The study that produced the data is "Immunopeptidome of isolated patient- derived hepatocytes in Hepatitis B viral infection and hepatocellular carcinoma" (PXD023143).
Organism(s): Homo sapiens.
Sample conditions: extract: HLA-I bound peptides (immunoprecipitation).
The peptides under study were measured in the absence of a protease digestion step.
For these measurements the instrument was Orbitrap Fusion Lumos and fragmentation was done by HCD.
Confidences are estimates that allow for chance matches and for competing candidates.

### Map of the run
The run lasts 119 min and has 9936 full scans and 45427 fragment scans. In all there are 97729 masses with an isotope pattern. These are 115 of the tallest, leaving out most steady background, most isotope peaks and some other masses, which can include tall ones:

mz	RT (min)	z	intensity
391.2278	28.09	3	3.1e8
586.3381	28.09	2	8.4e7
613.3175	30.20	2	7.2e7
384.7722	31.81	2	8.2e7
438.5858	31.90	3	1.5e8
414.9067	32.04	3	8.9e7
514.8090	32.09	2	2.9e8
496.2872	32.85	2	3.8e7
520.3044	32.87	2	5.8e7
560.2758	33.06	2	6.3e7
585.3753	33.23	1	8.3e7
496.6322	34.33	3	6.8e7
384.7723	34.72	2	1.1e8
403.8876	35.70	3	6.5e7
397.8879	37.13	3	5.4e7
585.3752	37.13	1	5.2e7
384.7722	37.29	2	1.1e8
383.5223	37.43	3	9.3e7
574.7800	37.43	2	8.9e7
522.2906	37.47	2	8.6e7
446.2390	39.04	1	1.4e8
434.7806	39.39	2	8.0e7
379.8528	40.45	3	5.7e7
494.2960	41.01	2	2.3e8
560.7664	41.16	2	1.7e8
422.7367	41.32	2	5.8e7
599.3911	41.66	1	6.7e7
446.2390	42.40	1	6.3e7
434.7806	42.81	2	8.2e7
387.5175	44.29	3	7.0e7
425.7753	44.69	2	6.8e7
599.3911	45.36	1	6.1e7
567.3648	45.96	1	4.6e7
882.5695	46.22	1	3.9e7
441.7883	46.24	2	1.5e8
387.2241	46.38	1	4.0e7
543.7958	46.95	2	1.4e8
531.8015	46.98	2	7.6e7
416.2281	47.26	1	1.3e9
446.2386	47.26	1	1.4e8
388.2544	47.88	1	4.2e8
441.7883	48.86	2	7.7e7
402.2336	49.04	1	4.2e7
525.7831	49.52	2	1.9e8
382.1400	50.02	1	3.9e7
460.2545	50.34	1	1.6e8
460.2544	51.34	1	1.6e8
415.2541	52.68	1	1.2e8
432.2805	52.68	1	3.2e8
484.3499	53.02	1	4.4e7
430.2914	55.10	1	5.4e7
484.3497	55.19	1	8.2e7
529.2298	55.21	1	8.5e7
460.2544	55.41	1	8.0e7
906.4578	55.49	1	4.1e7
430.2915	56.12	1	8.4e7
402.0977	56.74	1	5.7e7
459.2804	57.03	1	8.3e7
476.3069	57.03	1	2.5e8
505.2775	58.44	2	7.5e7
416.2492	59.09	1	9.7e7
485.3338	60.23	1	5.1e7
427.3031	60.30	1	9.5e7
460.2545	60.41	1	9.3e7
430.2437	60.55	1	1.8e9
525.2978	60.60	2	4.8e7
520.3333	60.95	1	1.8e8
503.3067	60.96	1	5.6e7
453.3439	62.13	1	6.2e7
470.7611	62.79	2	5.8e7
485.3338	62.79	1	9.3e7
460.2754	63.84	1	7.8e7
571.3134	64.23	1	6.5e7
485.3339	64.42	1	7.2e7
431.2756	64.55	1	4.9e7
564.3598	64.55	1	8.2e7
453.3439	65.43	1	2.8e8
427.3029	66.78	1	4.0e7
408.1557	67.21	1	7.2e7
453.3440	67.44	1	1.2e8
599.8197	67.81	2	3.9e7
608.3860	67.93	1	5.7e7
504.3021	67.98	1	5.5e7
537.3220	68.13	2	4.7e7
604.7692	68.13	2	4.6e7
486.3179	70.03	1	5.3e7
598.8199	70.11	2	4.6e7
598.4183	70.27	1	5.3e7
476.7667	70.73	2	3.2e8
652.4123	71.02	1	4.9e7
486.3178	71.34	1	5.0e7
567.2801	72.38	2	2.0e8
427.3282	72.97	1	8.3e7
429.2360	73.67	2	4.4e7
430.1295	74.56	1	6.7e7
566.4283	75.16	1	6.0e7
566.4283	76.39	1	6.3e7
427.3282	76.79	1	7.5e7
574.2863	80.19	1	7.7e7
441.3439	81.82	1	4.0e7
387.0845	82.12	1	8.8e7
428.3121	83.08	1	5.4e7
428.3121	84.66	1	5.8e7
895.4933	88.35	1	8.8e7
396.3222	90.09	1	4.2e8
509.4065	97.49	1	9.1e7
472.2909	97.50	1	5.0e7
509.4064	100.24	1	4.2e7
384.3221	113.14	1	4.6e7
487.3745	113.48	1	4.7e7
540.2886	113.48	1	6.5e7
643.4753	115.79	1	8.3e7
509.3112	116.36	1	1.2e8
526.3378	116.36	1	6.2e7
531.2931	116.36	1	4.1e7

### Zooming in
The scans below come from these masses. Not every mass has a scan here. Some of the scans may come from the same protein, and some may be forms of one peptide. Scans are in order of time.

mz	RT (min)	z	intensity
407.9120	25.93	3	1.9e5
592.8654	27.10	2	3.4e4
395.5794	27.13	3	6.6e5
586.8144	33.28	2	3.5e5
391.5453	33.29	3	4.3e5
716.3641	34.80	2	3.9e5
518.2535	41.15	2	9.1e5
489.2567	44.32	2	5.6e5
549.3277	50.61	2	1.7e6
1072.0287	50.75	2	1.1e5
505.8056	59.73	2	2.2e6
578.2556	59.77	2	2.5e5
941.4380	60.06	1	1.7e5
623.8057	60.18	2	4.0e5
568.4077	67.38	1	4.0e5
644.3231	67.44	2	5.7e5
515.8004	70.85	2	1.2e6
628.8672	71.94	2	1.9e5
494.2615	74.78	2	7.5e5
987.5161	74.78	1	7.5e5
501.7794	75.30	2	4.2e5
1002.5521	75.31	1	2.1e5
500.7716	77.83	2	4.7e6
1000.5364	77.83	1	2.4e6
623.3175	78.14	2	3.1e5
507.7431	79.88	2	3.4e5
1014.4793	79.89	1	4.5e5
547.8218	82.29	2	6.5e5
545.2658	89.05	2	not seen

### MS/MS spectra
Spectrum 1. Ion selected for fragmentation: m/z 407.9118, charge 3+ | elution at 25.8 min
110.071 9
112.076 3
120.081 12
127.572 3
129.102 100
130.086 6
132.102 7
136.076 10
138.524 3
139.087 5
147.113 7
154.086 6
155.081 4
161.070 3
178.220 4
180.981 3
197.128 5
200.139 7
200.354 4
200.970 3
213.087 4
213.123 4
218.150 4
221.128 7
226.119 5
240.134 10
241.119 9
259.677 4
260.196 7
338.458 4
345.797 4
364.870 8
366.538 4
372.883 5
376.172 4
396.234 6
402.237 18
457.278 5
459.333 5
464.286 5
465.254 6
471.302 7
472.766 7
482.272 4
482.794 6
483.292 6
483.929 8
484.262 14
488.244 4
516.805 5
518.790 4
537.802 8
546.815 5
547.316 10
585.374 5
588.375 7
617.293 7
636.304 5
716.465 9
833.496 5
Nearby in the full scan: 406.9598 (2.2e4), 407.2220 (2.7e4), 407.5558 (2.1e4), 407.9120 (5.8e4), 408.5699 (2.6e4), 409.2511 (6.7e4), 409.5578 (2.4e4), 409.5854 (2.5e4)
Best candidate: KETFKEKAKL
How sure: 99%
Competing matches: none in contention
Ions assigned: 120.08 = imm(F) | 132.10 = y1 | 240.13 = b2-H2O | 241.12 = b2-NH3 | 260.20 = y2 | 402.24 = precursor-NH3(3+) | 457.28 = internal KEKA | 459.33 = y4 | 472.77 = b8-H2O(2+) | 482.79 = y8(2+) | 483.29 = y8(2+) iso1 | 547.32 = y9(2+) | 588.38 = y5 | 716.47 = y6

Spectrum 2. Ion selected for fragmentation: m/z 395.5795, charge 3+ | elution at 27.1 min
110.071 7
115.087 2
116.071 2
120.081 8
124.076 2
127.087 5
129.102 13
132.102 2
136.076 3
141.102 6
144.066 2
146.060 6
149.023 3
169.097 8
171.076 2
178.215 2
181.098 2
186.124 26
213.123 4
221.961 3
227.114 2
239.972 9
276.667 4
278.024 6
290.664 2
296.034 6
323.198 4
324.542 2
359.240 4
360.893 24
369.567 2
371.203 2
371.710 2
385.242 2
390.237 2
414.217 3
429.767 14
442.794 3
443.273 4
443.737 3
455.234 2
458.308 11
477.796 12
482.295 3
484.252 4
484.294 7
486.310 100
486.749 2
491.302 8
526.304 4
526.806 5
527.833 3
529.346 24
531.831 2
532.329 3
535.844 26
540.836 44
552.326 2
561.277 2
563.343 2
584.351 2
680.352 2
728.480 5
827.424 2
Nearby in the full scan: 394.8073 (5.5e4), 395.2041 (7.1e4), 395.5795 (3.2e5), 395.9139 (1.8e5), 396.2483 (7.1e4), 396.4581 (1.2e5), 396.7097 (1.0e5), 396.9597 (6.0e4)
Best candidate: NVSRAKAVRAL
How sure: 99%
Competing matches: none in contention
Ions assigned: 132.10 = y1 | 186.12 = a2 | 324.54 = y9(3+) | 359.24 = y3 | 442.79 = y8(2+) | 443.27 = internal SRAK | 458.31 = y4 | 477.80 = y9-NH3(2+) | 486.31 = y9(2+) | 529.35 = y5 | 535.84 = y10(2+) | 728.48 = y7

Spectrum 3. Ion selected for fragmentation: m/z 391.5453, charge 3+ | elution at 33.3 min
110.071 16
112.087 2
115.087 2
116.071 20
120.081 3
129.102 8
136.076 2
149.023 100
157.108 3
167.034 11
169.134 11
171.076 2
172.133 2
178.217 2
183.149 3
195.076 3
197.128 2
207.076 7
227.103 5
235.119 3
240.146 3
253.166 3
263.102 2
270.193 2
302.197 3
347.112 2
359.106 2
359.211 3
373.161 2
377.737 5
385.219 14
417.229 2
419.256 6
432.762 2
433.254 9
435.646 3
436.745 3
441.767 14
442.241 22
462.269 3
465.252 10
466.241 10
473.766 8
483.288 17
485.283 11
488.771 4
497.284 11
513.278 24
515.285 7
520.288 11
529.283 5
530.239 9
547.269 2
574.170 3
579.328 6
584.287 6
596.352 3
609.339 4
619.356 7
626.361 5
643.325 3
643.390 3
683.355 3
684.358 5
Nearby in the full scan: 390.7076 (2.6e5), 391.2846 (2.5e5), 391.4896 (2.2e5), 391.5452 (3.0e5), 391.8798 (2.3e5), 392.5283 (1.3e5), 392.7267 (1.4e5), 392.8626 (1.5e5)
Best candidate: RLDGAIRM(ox)QP
How sure: 99%
Competing matches: none in contention
Ions assigned: 112.09 = imm(R-NH3) | 116.07 = y1 | 227.10 = y2-NH3 | 253.17 = b2-NH3 | 270.19 = b2 | 385.22 = b3 | 417.23 = internal IRM(ox) | 442.24 = b4 | 465.25 = b8(2+) | 485.28 = a5 | 513.28 = b5 | 529.28 = b9(2+) | 530.24 = y4-NH3 | 547.27 = y4 | 596.35 = y5-CH4SO | 609.34 = b6-NH3 | 626.36 = b6 | 643.33 = y5-NH3

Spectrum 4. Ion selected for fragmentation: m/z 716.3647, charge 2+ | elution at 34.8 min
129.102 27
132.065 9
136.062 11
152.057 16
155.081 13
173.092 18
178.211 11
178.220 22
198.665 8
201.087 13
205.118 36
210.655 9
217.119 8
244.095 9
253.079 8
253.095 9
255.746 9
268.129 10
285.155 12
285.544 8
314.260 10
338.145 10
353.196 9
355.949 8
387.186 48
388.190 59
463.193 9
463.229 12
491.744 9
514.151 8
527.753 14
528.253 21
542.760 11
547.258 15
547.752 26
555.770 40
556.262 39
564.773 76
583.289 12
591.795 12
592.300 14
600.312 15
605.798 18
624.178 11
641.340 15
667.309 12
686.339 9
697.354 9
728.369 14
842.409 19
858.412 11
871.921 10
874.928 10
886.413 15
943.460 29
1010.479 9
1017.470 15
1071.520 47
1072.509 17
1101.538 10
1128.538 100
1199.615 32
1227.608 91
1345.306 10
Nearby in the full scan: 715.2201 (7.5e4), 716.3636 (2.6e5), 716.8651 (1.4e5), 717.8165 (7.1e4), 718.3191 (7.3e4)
Best candidate: AENGRLSNTQGVVS
How sure: 99%
Competing matches: none in contention
Ions assigned: 173.09 = a2 | 201.09 = b2 | 205.12 = y2 | 244.10 = internal EN | 285.16 = internal QGV | 463.23 = b9-H2O(2+) | 527.75 = b10-NH3(2+) | 528.25 = b5 | 555.77 = b11-H2O(2+) | 556.26 = b11-NH3(2+) | 564.77 = b11(2+) | 605.80 = b12-NH3(2+) | 641.34 = b6 | 728.37 = b7 | 842.41 = b8 | 943.46 = b9 | 1071.52 = b10 | 1128.54 = b11 | 1199.62 = a12 | 1227.61 = b12

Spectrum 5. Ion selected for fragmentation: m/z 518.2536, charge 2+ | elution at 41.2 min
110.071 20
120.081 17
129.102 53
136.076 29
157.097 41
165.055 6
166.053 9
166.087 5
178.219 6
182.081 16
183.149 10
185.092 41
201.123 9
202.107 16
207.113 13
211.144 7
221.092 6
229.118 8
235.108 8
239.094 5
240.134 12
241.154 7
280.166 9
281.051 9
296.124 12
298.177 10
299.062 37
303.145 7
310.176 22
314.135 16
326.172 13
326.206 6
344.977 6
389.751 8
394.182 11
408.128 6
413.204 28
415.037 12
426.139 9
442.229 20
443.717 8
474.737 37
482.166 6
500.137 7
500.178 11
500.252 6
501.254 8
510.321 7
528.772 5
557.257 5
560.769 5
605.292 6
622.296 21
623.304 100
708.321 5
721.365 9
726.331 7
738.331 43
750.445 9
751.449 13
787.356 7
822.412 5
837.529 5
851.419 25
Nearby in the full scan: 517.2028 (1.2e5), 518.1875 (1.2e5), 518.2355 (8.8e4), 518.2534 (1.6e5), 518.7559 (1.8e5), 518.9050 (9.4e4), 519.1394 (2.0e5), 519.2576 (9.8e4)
Best candidate: SPIDPSEKY
How sure: 99%
Competing matches: none in contention
Ions assigned: 136.08 = imm(Y) | 157.10 = a2 | 182.08 = y1 | 183.15 = internal PI-CO | 185.09 = b2 | 201.12 = internal ID-CO | 211.14 = internal PI | 229.12 = internal ID | 280.17 = b3-H2O | 296.12 = internal PSE-H2O | 298.18 = b3 | 310.18 = y2 | 314.14 = internal PSE | 326.17 = internal PID | 413.20 = b4 | 442.23 = internal PSEK | 474.74 = y8(2+) | 605.29 = y5-H2O | 623.30 = y5 | 708.32 = b7-H2O | 726.33 = b7 | 738.33 = y6 | 851.42 = y7

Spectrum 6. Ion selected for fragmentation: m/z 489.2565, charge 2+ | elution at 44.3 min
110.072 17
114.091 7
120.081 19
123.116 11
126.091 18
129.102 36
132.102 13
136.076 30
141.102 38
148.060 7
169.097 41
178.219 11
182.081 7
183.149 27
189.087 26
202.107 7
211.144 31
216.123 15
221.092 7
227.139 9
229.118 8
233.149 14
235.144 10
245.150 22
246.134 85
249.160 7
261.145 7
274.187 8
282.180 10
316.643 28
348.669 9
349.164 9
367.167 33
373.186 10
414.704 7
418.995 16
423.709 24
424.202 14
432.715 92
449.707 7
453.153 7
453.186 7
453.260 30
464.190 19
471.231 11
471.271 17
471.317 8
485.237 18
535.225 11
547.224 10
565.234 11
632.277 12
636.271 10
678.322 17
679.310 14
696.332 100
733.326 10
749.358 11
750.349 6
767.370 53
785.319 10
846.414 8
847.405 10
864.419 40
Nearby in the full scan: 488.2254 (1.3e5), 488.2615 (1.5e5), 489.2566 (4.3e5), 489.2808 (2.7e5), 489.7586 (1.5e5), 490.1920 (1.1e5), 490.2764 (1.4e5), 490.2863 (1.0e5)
Best candidate: LPAPNHDTL
How sure: 99%
Competing matches: none in contention
Ions assigned: 110.07 = imm(H) | 114.09 = y1-H2O | 132.10 = y1 | 141.10 = internal PA-CO | 169.10 = internal PA | 183.15 = a2 | 211.14 = b2 | 233.15 = y2 | 282.18 = b3 | 348.67 = y6(2+) | 349.16 = internal PNH | 373.19 = b7(2+) | 414.70 = b8-H2O(2+) | 423.71 = b8(2+) | 424.20 = y8-NH3(2+) | 432.72 = y8(2+) | 464.19 = internal PNHD | 485.24 = y4 | 565.23 = internal PNHDT | 632.28 = internal PAPNHD | 678.32 = y6-H2O | 679.31 = y6-NH3 | 696.33 = y6 | 749.36 = y7-H2O | 750.35 = y7-NH3 | 767.37 = y7 | 846.41 = b8 | 864.42 = y8

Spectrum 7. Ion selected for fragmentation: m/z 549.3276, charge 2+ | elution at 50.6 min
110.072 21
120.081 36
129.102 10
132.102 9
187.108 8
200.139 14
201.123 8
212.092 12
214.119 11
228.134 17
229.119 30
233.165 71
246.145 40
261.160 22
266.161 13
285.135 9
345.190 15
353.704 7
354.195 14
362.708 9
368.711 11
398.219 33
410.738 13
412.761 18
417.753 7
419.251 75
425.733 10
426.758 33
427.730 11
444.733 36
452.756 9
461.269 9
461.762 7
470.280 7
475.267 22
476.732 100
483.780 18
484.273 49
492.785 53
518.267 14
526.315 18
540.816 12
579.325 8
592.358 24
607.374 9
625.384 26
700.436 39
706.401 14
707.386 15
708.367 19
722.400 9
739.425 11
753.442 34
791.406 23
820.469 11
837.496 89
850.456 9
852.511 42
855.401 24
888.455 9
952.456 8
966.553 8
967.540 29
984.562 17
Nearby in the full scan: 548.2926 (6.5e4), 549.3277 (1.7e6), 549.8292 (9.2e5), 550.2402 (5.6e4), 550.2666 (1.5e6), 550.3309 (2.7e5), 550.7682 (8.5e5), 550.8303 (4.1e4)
Best candidate: IFHKVQVNL
How sure: 99%
Competing matches: none in contention
Ions assigned: 110.07 = imm(H) | 120.08 = imm(F) | 132.10 = y1 | 214.12 = internal VN | 228.13 = y2-H2O | 229.12 = y2-NH3 | 233.17 = a2 | 246.15 = y2 | 261.16 = b2 | 266.16 = internal HK | 285.14 = internal FH | 368.71 = b6-NH3(2+) | 398.22 = b3 | 410.74 = y7-NH3(2+) | 417.75 = b7-H2O(2+) | 419.25 = y7(2+) | 426.76 = b7(2+) | 475.27 = b8-NH3(2+) | 483.78 = b8(2+) | 484.27 = y8-NH3(2+) | 492.79 = y8(2+) | 526.32 = b4 | 540.82 = precursor-NH3(2+) | 607.37 = b5-H2O | 625.38 = b5 | 700.44 = y6 | 753.44 = b6 | 820.47 = y7-NH3 | 837.50 = y7 | 852.51 = b7 | 966.55 = b8 | 967.54 = y8-NH3 | 984.56 = y8

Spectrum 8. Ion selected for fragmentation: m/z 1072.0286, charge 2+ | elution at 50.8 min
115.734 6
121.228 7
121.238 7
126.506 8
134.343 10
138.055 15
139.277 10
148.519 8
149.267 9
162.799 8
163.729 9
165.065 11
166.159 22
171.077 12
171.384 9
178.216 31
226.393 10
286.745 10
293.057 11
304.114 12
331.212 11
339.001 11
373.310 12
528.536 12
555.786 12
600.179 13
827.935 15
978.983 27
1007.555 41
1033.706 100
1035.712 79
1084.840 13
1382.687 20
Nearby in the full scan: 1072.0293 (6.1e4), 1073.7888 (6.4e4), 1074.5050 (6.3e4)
Best candidate: no peptide assigned

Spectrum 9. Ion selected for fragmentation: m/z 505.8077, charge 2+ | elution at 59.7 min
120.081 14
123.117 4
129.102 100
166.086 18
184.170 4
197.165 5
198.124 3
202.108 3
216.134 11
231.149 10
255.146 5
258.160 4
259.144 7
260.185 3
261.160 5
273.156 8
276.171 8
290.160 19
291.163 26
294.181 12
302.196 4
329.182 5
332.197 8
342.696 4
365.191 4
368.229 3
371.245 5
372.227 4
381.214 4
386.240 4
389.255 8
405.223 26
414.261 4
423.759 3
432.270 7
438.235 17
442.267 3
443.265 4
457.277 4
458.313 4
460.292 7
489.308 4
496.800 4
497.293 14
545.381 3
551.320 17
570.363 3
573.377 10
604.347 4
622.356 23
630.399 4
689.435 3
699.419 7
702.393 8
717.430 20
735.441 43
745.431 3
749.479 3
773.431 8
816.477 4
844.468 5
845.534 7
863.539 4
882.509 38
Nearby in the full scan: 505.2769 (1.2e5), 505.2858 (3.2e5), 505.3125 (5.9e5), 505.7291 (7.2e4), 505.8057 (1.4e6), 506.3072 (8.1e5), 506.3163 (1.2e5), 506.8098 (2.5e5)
Best candidate: KFLALGSKF
How sure: 99%
Competing matches: none in contention
Ions assigned: 120.08 = imm(F) | 166.09 = y1 | 198.12 = internal SK-H2O | 216.13 = internal SK | 255.15 = internal GSK-H2O | 258.16 = b2-H2O | 259.14 = b2-NH3 | 261.16 = internal FL | 273.16 = internal GSK | 276.17 = b2 | 294.18 = y2 | 329.18 = internal ALGS | 332.20 = internal FLA | 371.25 = b3-H2O | 372.23 = b3-NH3 | 381.21 = y3 | 386.24 = internal LGSK | 389.26 = b3 | 414.26 = b8-H2O(2+) | 438.24 = y4 | 443.27 = b4-NH3 | 460.29 = b4 | 496.80 = precursor-H2O(2+) | 497.29 = precursor-NH3(2+) | 545.38 = a5 | 551.32 = y5 | 573.38 = b5 | 604.35 = y6-H2O | 622.36 = y6 | 630.40 = b6 | 689.44 = a7 | 699.42 = b7-H2O | 717.43 = b7 | 735.44 = y7 | 882.51 = y8

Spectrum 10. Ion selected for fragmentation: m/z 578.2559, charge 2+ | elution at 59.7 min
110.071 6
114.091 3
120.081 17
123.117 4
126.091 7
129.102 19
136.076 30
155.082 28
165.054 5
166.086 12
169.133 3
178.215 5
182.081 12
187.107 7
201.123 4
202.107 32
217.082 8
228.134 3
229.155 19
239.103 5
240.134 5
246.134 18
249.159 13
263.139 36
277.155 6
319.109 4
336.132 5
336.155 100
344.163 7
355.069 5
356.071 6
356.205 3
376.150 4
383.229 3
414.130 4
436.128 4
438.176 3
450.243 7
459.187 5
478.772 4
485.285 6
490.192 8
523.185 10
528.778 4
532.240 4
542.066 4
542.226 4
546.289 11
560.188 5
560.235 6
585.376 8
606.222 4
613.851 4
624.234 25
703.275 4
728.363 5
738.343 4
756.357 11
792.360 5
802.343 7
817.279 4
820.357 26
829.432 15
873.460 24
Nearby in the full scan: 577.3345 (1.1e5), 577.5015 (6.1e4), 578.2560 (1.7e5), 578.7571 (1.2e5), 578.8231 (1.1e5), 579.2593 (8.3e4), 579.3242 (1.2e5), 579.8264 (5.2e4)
Best candidate: M(ox)PYDTPVPGY
How sure: 99%
Competing matches: none in contention
Ions assigned: 136.08 = imm(Y) | 182.08 = y1 | 239.10 = y2 | 336.16 = y3 | 344.16 = b3-CH4SO | 376.15 = internal PYD | 459.19 = b4-CH4SO | 523.19 = b4 | 560.24 = b5-CH4SO | 606.22 = b5-H2O | 624.23 = b5 | 703.28 = b6-H2O | 756.36 = b7-CH4SO | 792.36 = a7 | 802.34 = b7-H2O | 820.36 = b7

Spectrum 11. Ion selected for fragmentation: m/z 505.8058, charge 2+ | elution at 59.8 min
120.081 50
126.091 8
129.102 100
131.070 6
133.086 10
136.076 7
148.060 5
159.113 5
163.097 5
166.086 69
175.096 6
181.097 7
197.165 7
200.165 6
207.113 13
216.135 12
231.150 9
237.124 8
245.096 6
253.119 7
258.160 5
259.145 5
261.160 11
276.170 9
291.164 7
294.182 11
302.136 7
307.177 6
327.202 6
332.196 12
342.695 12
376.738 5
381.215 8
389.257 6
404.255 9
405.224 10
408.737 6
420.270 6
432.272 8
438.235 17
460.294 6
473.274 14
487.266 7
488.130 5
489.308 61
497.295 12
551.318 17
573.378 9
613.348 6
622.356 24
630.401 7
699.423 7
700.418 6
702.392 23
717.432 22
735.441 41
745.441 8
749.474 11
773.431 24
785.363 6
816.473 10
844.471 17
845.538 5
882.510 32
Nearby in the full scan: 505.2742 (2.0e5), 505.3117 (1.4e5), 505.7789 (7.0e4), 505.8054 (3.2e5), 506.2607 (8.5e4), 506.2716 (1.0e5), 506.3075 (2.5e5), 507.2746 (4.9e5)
Same precursor as scan 9 and at about the same time. Recurring here: scan 9's y1, y2, y3, y4, y5, y6, y7 and y8.
Best candidate: KFLALGSKF
How sure: 99%
Competing matches: none in contention
Ions assigned: 120.08 = imm(F) | 166.09 = y1 | 216.14 = internal SK | 258.16 = b2-H2O | 259.15 = b2-NH3 | 261.16 = internal FL | 276.17 = b2 | 294.18 = y2 | 332.20 = internal FLA | 381.22 = y3 | 389.26 = b3 | 438.24 = y4 | 460.29 = b4 | 497.30 = precursor-NH3(2+) | 551.32 = y5 | 573.38 = b5 | 622.36 = y6 | 630.40 = b6 | 699.42 = b7-H2O | 717.43 = b7 | 735.44 = y7 | 845.54 = b8 | 882.51 = y8

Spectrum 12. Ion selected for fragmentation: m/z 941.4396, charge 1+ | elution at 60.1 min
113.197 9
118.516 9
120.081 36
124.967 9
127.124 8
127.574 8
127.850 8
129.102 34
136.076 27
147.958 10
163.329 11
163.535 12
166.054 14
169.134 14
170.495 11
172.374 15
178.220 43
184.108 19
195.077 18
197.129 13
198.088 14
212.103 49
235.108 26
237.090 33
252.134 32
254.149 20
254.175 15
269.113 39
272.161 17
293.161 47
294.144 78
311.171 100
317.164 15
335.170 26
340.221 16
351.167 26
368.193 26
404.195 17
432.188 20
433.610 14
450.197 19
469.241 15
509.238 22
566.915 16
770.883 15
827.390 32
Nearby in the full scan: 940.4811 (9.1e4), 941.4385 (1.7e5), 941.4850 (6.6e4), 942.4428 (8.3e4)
Best candidate: NPVGTGFSY
How sure: 99%
Competing matches: none in contention
Ions assigned: 120.08 = imm(F) | 136.08 = imm(Y) | 184.11 = a2 | 212.10 = b2 | 254.15 = internal PVG | 269.11 = y2 | 311.17 = b3 | 351.17 = b4-NH3 | 368.19 = b4 | 469.24 = b5 | 509.24 = b6-NH3 | 827.39 = y8

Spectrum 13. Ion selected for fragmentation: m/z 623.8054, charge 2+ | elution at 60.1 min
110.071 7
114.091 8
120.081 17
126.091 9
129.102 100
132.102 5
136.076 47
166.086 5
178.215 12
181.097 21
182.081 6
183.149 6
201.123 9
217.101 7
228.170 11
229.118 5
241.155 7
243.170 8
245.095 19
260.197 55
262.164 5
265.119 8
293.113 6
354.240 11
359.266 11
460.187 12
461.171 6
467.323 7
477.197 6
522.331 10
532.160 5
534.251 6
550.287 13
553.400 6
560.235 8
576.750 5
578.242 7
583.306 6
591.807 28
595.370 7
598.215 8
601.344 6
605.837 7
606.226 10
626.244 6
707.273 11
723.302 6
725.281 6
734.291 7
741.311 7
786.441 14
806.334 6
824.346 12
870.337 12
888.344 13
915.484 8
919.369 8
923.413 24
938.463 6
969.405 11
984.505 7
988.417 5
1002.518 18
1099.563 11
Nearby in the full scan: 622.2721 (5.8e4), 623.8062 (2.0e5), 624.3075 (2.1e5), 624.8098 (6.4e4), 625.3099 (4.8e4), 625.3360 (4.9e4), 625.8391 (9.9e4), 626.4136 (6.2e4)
Best candidate: M(ox)PSEYTYVKL
How sure: 99%
Competing matches: none in contention
Ions assigned: 114.09 = y1-H2O | 132.10 = y1 | 136.08 = imm(Y) | 181.10 = b2-CH4SO | 217.10 = a2 | 243.17 = y2-NH3 | 245.10 = b2 | 260.20 = y2 | 359.27 = y3 | 461.17 = b4 | 477.20 = internal PSEY | 522.33 = y4 | 550.29 = y9(2+) | 560.24 = b5-CH4SO | 578.24 = internal PSEYT | 591.81 = precursor-CH4SO(2+) | 606.23 = b5-H2O | 707.27 = b6-H2O | 725.28 = b6 | 741.31 = internal PSEYTY | 786.44 = y6 | 824.35 = b7-CH4SO | 870.34 = b7-H2O | 888.34 = b7 | 915.48 = y7 | 923.41 = b8-CH4SO | 969.41 = b8-H2O | 984.51 = y8-H2O | 1002.52 = y8 | 1099.56 = y9

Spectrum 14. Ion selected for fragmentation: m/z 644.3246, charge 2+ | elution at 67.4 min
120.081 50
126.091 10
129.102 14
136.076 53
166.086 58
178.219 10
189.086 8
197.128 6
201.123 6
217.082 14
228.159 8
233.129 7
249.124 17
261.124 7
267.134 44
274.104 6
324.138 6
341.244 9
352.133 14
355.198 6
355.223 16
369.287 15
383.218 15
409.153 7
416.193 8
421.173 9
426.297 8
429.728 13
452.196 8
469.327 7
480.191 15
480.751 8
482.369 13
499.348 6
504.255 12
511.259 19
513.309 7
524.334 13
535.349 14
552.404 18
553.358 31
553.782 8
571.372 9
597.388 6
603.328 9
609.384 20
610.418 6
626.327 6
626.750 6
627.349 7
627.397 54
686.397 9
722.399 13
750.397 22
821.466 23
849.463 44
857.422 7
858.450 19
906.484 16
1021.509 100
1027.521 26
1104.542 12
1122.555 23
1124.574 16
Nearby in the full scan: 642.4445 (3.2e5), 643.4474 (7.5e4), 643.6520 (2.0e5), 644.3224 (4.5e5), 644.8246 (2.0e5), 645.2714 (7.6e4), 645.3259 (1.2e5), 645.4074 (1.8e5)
Best candidate: YPSRVFVGDTF
How sure: 99%
Competing matches: none in contention
Ions assigned: 120.08 = imm(F) | 136.08 = imm(Y) | 166.09 = y1 | 189.09 = internal DT-CO | 217.08 = internal DT | 233.13 = a2 | 249.12 = y2-H2O | 261.12 = b2 | 267.13 = y2 | 274.10 = internal GDT | 421.17 = y4-H2O | 504.26 = b4 | 511.26 = b9(2+) | 553.78 = y10-H2O(2+) | 603.33 = b5 | 686.40 = internal PSRVFV | 722.40 = a6 | 750.40 = b6 | 821.47 = a7 | 849.46 = b7 | 906.48 = b8 | 1021.51 = b9 | 1027.52 = y9 | 1104.54 = b10-H2O | 1122.56 = b10 | 1124.57 = y10

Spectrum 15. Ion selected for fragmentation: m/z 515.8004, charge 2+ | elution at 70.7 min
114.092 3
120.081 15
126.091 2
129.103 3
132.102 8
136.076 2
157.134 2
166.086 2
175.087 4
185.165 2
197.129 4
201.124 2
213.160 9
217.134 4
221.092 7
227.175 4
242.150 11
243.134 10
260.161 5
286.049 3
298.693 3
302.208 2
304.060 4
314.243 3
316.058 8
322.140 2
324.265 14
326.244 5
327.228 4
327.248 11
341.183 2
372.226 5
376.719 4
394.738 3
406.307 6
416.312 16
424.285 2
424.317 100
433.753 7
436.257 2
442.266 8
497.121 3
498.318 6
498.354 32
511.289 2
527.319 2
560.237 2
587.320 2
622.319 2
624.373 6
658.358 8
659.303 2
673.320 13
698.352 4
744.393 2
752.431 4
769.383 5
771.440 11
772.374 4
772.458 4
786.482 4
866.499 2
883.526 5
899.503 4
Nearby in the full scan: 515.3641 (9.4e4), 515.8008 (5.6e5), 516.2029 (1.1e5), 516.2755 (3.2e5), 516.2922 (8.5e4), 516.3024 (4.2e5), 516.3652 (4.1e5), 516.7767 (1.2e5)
Best candidate: FPDKVAIQL
How sure: 99%
Competing matches: none in contention
Ions assigned: 114.09 = y1-H2O | 120.08 = imm(F) | 132.10 = y1 | 217.13 = a2 | 242.15 = y2-H2O | 243.13 = y2-NH3 | 260.16 = y2 | 341.18 = internal PDK | 433.75 = y8-NH3(2+) | 442.27 = y8(2+) | 511.29 = internal PDKVA | 587.32 = b5 | 624.37 = internal PDKVAI | 658.36 = b6 | 771.44 = b7 | 866.50 = y8-NH3 | 883.53 = y8 | 899.50 = b8

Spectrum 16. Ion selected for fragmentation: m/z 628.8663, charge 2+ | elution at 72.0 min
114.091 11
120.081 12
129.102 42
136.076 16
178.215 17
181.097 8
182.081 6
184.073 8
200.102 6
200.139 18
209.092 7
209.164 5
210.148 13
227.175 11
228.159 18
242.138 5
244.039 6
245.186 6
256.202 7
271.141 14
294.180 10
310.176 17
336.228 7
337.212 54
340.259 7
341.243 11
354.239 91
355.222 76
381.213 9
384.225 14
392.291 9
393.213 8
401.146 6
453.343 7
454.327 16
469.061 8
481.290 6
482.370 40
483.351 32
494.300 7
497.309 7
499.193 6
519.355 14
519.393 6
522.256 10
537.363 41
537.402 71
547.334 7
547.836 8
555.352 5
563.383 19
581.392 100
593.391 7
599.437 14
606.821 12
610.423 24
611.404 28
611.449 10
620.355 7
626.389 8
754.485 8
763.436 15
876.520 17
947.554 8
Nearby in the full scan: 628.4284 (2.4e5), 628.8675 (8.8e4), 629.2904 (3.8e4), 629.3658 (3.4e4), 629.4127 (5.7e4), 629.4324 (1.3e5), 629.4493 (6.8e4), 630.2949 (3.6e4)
Best candidate: (pyro)-QPIAEKIIAKY
How sure: 90%
Competing matches: none in contention
Ions assigned: 136.08 = imm(Y) | 181.10 = a2 | 182.08 = y1 | 209.09 = b2 | 294.18 = a3 | 310.18 = y2 | 381.21 = y3 | 393.21 = b4 | 494.30 = y4 | 522.26 = b5 | 620.36 = precursor-NH3(2+) | 763.44 = b7 | 876.52 = b8 | 947.55 = b9

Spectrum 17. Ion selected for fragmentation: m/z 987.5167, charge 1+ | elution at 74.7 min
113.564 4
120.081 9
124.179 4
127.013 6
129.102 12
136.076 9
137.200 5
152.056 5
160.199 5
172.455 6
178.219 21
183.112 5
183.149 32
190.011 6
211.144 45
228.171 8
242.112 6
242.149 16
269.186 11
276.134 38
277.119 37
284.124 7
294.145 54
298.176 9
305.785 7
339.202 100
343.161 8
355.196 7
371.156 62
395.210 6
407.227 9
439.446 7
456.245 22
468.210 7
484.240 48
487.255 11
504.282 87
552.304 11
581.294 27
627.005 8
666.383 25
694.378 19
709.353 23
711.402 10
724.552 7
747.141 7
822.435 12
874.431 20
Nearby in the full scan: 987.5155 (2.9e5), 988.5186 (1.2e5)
Best candidate: LPSGEPLQF
How sure: 99%
Competing matches: none in contention
Ions assigned: 120.08 = imm(F) | 183.15 = a2 | 211.14 = b2 | 242.11 = internal PSG | 242.15 = internal LQ | 276.13 = y2-H2O | 284.12 = internal GEP | 294.15 = y2 | 298.18 = b3 | 339.20 = internal PLQ | 355.20 = b4 | 371.16 = internal PSGE | 407.23 = y3 | 456.25 = a5 | 468.21 = internal PSGEP | 484.24 = b5 | 487.26 = y4-NH3 | 504.28 = y4 | 581.29 = b6 | 666.38 = a7 | 694.38 = b7 | 822.44 = b8 | 874.43 = y8

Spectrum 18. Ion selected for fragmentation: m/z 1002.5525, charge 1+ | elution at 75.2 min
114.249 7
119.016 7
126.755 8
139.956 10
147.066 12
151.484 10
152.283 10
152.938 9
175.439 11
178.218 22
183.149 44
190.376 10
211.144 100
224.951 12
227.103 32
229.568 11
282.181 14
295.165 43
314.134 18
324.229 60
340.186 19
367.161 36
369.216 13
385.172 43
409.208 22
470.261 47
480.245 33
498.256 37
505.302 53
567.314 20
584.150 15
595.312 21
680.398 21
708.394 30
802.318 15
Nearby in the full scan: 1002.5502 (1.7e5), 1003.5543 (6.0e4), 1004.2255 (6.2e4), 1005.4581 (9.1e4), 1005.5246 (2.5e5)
Best candidate: LPESAPLIY
How sure: 99%
Competing matches: none in contention
Ions assigned: 183.15 = a2 | 211.14 = b2 | 227.10 = internal PE | 282.18 = internal APL | 295.17 = y2 | 314.13 = internal PES | 324.23 = internal PLI | 340.19 = b3 | 369.22 = internal SAPL | 385.17 = internal PESA | 409.21 = b4-H2O | 470.26 = a5 | 480.25 = b5-H2O | 498.26 = b5 | 505.30 = y4 | 567.31 = a6 | 595.31 = b6 | 680.40 = a7 | 708.39 = b7

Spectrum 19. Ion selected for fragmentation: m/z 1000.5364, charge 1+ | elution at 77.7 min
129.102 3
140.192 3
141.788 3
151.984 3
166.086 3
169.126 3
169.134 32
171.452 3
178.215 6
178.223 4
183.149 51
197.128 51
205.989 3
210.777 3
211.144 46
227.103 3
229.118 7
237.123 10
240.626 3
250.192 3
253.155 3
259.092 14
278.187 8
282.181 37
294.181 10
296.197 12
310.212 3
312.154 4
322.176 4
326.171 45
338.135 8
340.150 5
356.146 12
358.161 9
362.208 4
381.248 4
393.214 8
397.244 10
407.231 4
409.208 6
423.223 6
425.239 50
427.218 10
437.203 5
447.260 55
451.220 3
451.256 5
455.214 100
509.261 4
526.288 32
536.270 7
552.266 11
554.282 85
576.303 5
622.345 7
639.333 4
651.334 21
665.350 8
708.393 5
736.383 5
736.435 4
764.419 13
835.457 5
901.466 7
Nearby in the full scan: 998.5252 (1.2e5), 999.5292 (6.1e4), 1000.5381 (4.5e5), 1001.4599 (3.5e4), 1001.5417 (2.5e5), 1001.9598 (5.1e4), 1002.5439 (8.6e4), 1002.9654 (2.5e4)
Best candidate: VPVEEPIAF
How sure: 99%
Competing matches: none in contention
Ions assigned: 166.09 = y1 | 169.13 = a2 | 197.13 = b2 | 237.12 = y2 | 282.18 = internal PIA | 296.20 = b3 | 326.17 = internal PVE | 338.14 = internal EEP-H2O | 340.15 = internal VEE-H2O | 356.15 = internal EEP | 358.16 = internal VEE | 397.24 = a4 | 407.23 = b4-H2O | 425.24 = b4 | 447.26 = y4 | 455.21 = internal PVEE | 526.29 = a5 | 536.27 = b5-H2O | 552.27 = internal PVEEP | 554.28 = b5 | 576.30 = y5 | 651.33 = b6 | 665.35 = internal PVEEPI | 764.42 = b7 | 835.46 = b8 | 901.47 = y8

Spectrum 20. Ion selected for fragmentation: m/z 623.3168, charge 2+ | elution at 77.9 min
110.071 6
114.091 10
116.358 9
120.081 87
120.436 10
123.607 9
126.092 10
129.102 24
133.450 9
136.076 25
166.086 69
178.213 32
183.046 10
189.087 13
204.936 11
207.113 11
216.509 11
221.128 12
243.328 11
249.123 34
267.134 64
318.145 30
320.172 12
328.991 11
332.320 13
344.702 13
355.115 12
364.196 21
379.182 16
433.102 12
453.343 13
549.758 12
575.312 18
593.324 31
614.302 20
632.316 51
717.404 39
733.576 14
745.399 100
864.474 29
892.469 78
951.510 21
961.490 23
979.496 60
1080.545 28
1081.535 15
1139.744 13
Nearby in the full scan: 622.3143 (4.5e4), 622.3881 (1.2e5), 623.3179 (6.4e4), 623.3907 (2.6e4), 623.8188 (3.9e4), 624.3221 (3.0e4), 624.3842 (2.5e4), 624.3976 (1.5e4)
Best candidate: RYPQSIFSTF
How sure: 99%
Competing matches: none in contention
Ions assigned: 120.08 = imm(F) | 136.08 = imm(Y) | 166.09 = y1 | 189.09 = internal ST | 249.12 = y2-H2O | 267.13 = y2 | 320.17 = b2 | 364.20 = b6-H2O(2+) | 632.32 = b5 | 717.40 = a6 | 745.40 = b6 | 864.47 = a7 | 892.47 = b7 | 951.51 = a8 | 961.49 = b8-H2O | 979.50 = b8 | 1080.55 = b9

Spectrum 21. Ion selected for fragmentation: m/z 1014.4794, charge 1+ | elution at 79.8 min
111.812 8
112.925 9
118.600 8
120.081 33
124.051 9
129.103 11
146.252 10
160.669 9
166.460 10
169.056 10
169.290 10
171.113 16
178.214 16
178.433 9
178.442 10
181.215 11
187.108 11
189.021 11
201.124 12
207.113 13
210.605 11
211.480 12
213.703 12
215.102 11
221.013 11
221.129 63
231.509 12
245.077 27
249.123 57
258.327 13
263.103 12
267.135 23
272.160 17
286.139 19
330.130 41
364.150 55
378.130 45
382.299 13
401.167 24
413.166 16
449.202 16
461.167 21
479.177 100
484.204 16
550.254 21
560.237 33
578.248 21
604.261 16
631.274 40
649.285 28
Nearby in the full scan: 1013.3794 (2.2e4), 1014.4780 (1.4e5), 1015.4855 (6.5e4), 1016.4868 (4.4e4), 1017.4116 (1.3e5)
Best candidate: TFDDVAVTF
How sure: 99%
Competing matches: none in contention
Ions assigned: 120.08 = imm(F) | 171.11 = internal VA | 187.11 = internal DV-CO | 201.12 = internal VT | 215.10 = internal DV | 221.13 = a2 | 249.12 = b2 | 263.10 = internal FD | 267.14 = y2 | 272.16 = internal AVT | 286.14 = internal DVA | 330.13 = internal DDV | 364.15 = b3 | 378.13 = internal FDD | 401.17 = internal DDVA | 461.17 = b4-H2O | 479.18 = b4 | 550.25 = a5 | 560.24 = b5-H2O | 578.25 = b5 | 631.27 = b6-H2O | 649.29 = b6

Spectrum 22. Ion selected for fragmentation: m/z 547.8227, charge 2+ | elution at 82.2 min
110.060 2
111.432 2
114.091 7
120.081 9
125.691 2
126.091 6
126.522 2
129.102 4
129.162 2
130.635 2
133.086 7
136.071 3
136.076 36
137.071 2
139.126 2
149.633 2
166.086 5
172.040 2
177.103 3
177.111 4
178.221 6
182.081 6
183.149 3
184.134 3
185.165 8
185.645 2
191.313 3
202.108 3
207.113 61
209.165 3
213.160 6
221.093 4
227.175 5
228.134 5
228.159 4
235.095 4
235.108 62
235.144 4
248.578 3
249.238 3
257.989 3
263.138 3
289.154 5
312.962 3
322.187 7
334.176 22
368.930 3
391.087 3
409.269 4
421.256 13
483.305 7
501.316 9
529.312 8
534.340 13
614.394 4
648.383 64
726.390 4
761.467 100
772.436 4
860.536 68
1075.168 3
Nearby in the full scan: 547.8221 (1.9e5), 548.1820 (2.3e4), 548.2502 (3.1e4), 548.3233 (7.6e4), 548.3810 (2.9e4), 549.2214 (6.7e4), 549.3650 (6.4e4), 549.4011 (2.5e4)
Best candidate: AYVLNIVRF
How sure: 99%
Competing matches: none in contention
Ions assigned: 120.08 = imm(F) | 136.08 = imm(Y) | 166.09 = y1 | 185.17 = internal VL-CO | 207.11 = a2 | 213.16 = internal VL | 228.13 = internal LN | 235.11 = b2 | 235.14 = internal YV-CO | 263.14 = internal YV | 322.19 = y2 | 334.18 = b3 | 421.26 = y3 | 483.31 = internal NIVR | 534.34 = y4 | 648.38 = y5 | 761.47 = y6 | 860.54 = y7

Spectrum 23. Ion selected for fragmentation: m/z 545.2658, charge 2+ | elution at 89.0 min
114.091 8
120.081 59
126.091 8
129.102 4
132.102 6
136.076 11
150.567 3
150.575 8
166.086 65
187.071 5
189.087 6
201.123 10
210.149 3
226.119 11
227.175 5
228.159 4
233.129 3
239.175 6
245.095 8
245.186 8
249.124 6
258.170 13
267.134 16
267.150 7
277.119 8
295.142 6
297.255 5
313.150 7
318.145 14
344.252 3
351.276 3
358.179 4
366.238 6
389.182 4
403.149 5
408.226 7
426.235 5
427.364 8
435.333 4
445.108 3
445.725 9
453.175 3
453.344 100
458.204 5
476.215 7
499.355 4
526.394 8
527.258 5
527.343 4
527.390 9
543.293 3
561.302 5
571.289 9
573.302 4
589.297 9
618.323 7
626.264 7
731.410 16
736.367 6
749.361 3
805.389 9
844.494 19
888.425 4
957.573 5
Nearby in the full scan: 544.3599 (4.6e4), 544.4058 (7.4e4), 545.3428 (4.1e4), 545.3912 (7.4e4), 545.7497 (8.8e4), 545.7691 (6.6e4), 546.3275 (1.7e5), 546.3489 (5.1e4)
Against scan 20, this peptide measures about 156.10 Da lighter. Recurring here: that scan's y1 and y2. Shifted by that mass: scan 20's b5 to 476.22 (b4 here), b6 to 589.30 (b5 here), b7 to 736.37 (b6 here).
Best candidate: YPQSIFSTF
How sure: 99%
Competing matches: none in contention
Ions assigned: 120.08 = imm(F) | 136.08 = imm(Y) | 166.09 = y1 | 233.13 = a2 | 249.12 = y2-H2O | 267.13 = y2 | 295.14 = internal PQS-H2O | 313.15 = internal PQS | 389.18 = b3 | 426.24 = internal PQSI | 458.20 = b4-H2O | 476.22 = b4 | 561.30 = a5 | 571.29 = b5-H2O | 573.30 = internal PQSIF | 589.30 = b5 | 736.37 = b6 | 805.39 = b7-H2O

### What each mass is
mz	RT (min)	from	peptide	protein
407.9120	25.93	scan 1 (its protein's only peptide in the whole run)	KETFKEKAKL	PECR (rests on one peptide)
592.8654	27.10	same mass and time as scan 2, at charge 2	NVSRAKAVRAL	NACA (or a close relative)
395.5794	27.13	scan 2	NVSRAKAVRAL	NACA (or a close relative)
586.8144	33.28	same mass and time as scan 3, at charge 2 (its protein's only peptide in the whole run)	RLDGAIRM(ox)QP	HSD17B10 (rests on one peptide)
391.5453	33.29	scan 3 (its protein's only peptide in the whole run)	RLDGAIRM(ox)QP	HSD17B10 (rests on one peptide)
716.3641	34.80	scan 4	AENGRLSNTQGVVS	ATP5PO
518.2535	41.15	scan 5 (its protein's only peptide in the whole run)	SPIDPSEKY	CATSPERG (rests on one peptide)
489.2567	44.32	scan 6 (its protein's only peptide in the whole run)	LPAPNHDTL	ARHGAP27 (rests on one peptide)
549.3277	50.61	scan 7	IFHKVQVNL	DAPK1
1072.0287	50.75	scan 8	unknown	-
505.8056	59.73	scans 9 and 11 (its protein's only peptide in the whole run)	KFLALGSKF	EPB41 (rests on one peptide)
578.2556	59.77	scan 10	M(ox)PYDTPVPGY	PYGB (or a close relative)
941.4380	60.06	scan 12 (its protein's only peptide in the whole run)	NPVGTGFSY	SCPEP1 (rests on one peptide)
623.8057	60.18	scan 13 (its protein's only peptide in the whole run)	M(ox)PSEYTYVKL	ST3GAL5 (rests on one peptide)
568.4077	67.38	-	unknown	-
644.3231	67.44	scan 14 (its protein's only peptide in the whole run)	YPSRVFVGDTF	DPAGT1 (rests on one peptide)
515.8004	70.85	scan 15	FPDKVAIQL	PYGB (or a close relative)
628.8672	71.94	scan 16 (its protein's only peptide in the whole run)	(pyro)-QPIAEKIIAKY	NXN (rests on one peptide)
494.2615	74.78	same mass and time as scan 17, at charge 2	LPSGEPLQF	SELENON
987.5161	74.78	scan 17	LPSGEPLQF	SELENON
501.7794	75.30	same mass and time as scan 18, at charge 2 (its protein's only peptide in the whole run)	LPESAPLIY	NT5DC1 (rests on one peptide)
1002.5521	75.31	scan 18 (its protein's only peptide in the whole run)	LPESAPLIY	NT5DC1 (rests on one peptide)
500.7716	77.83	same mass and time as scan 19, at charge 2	VPVEEPIAF	DAPK1
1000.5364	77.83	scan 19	VPVEEPIAF	DAPK1
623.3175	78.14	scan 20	RYPQSIFSTF	SBF2
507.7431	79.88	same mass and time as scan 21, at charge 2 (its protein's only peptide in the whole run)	TFDDVAVTF	ZNF264 (or a close relative) (rests on one peptide)
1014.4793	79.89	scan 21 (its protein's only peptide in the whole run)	TFDDVAVTF	ZNF264 (or a close relative) (rests on one peptide)
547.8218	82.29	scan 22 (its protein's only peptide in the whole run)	AYVLNIVRF	ATP1B1 (rests on one peptide)
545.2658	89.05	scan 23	YPQSIFSTF	SBF2

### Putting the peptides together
- Scans 7 and 19: 2 peptides of Death-associated protein kinase 1 (DAPK1, P53355). These scans cover residues 864-872 and 1144-1152 of its 1430 residues.
- Scans 10 and 15: 2 peptides of Glycogen phosphorylase, brain form (PYGB, P11216). These scans cover residues 225-234 and 330-338 of its 843 residues. Each could also come from a close relative.
- Scans 20 and 23: 2 peptides of Myotubularin-related protein 13 (SBF2, Q86WG5). These scans cover residues 1004-1013 of its 1849 residues.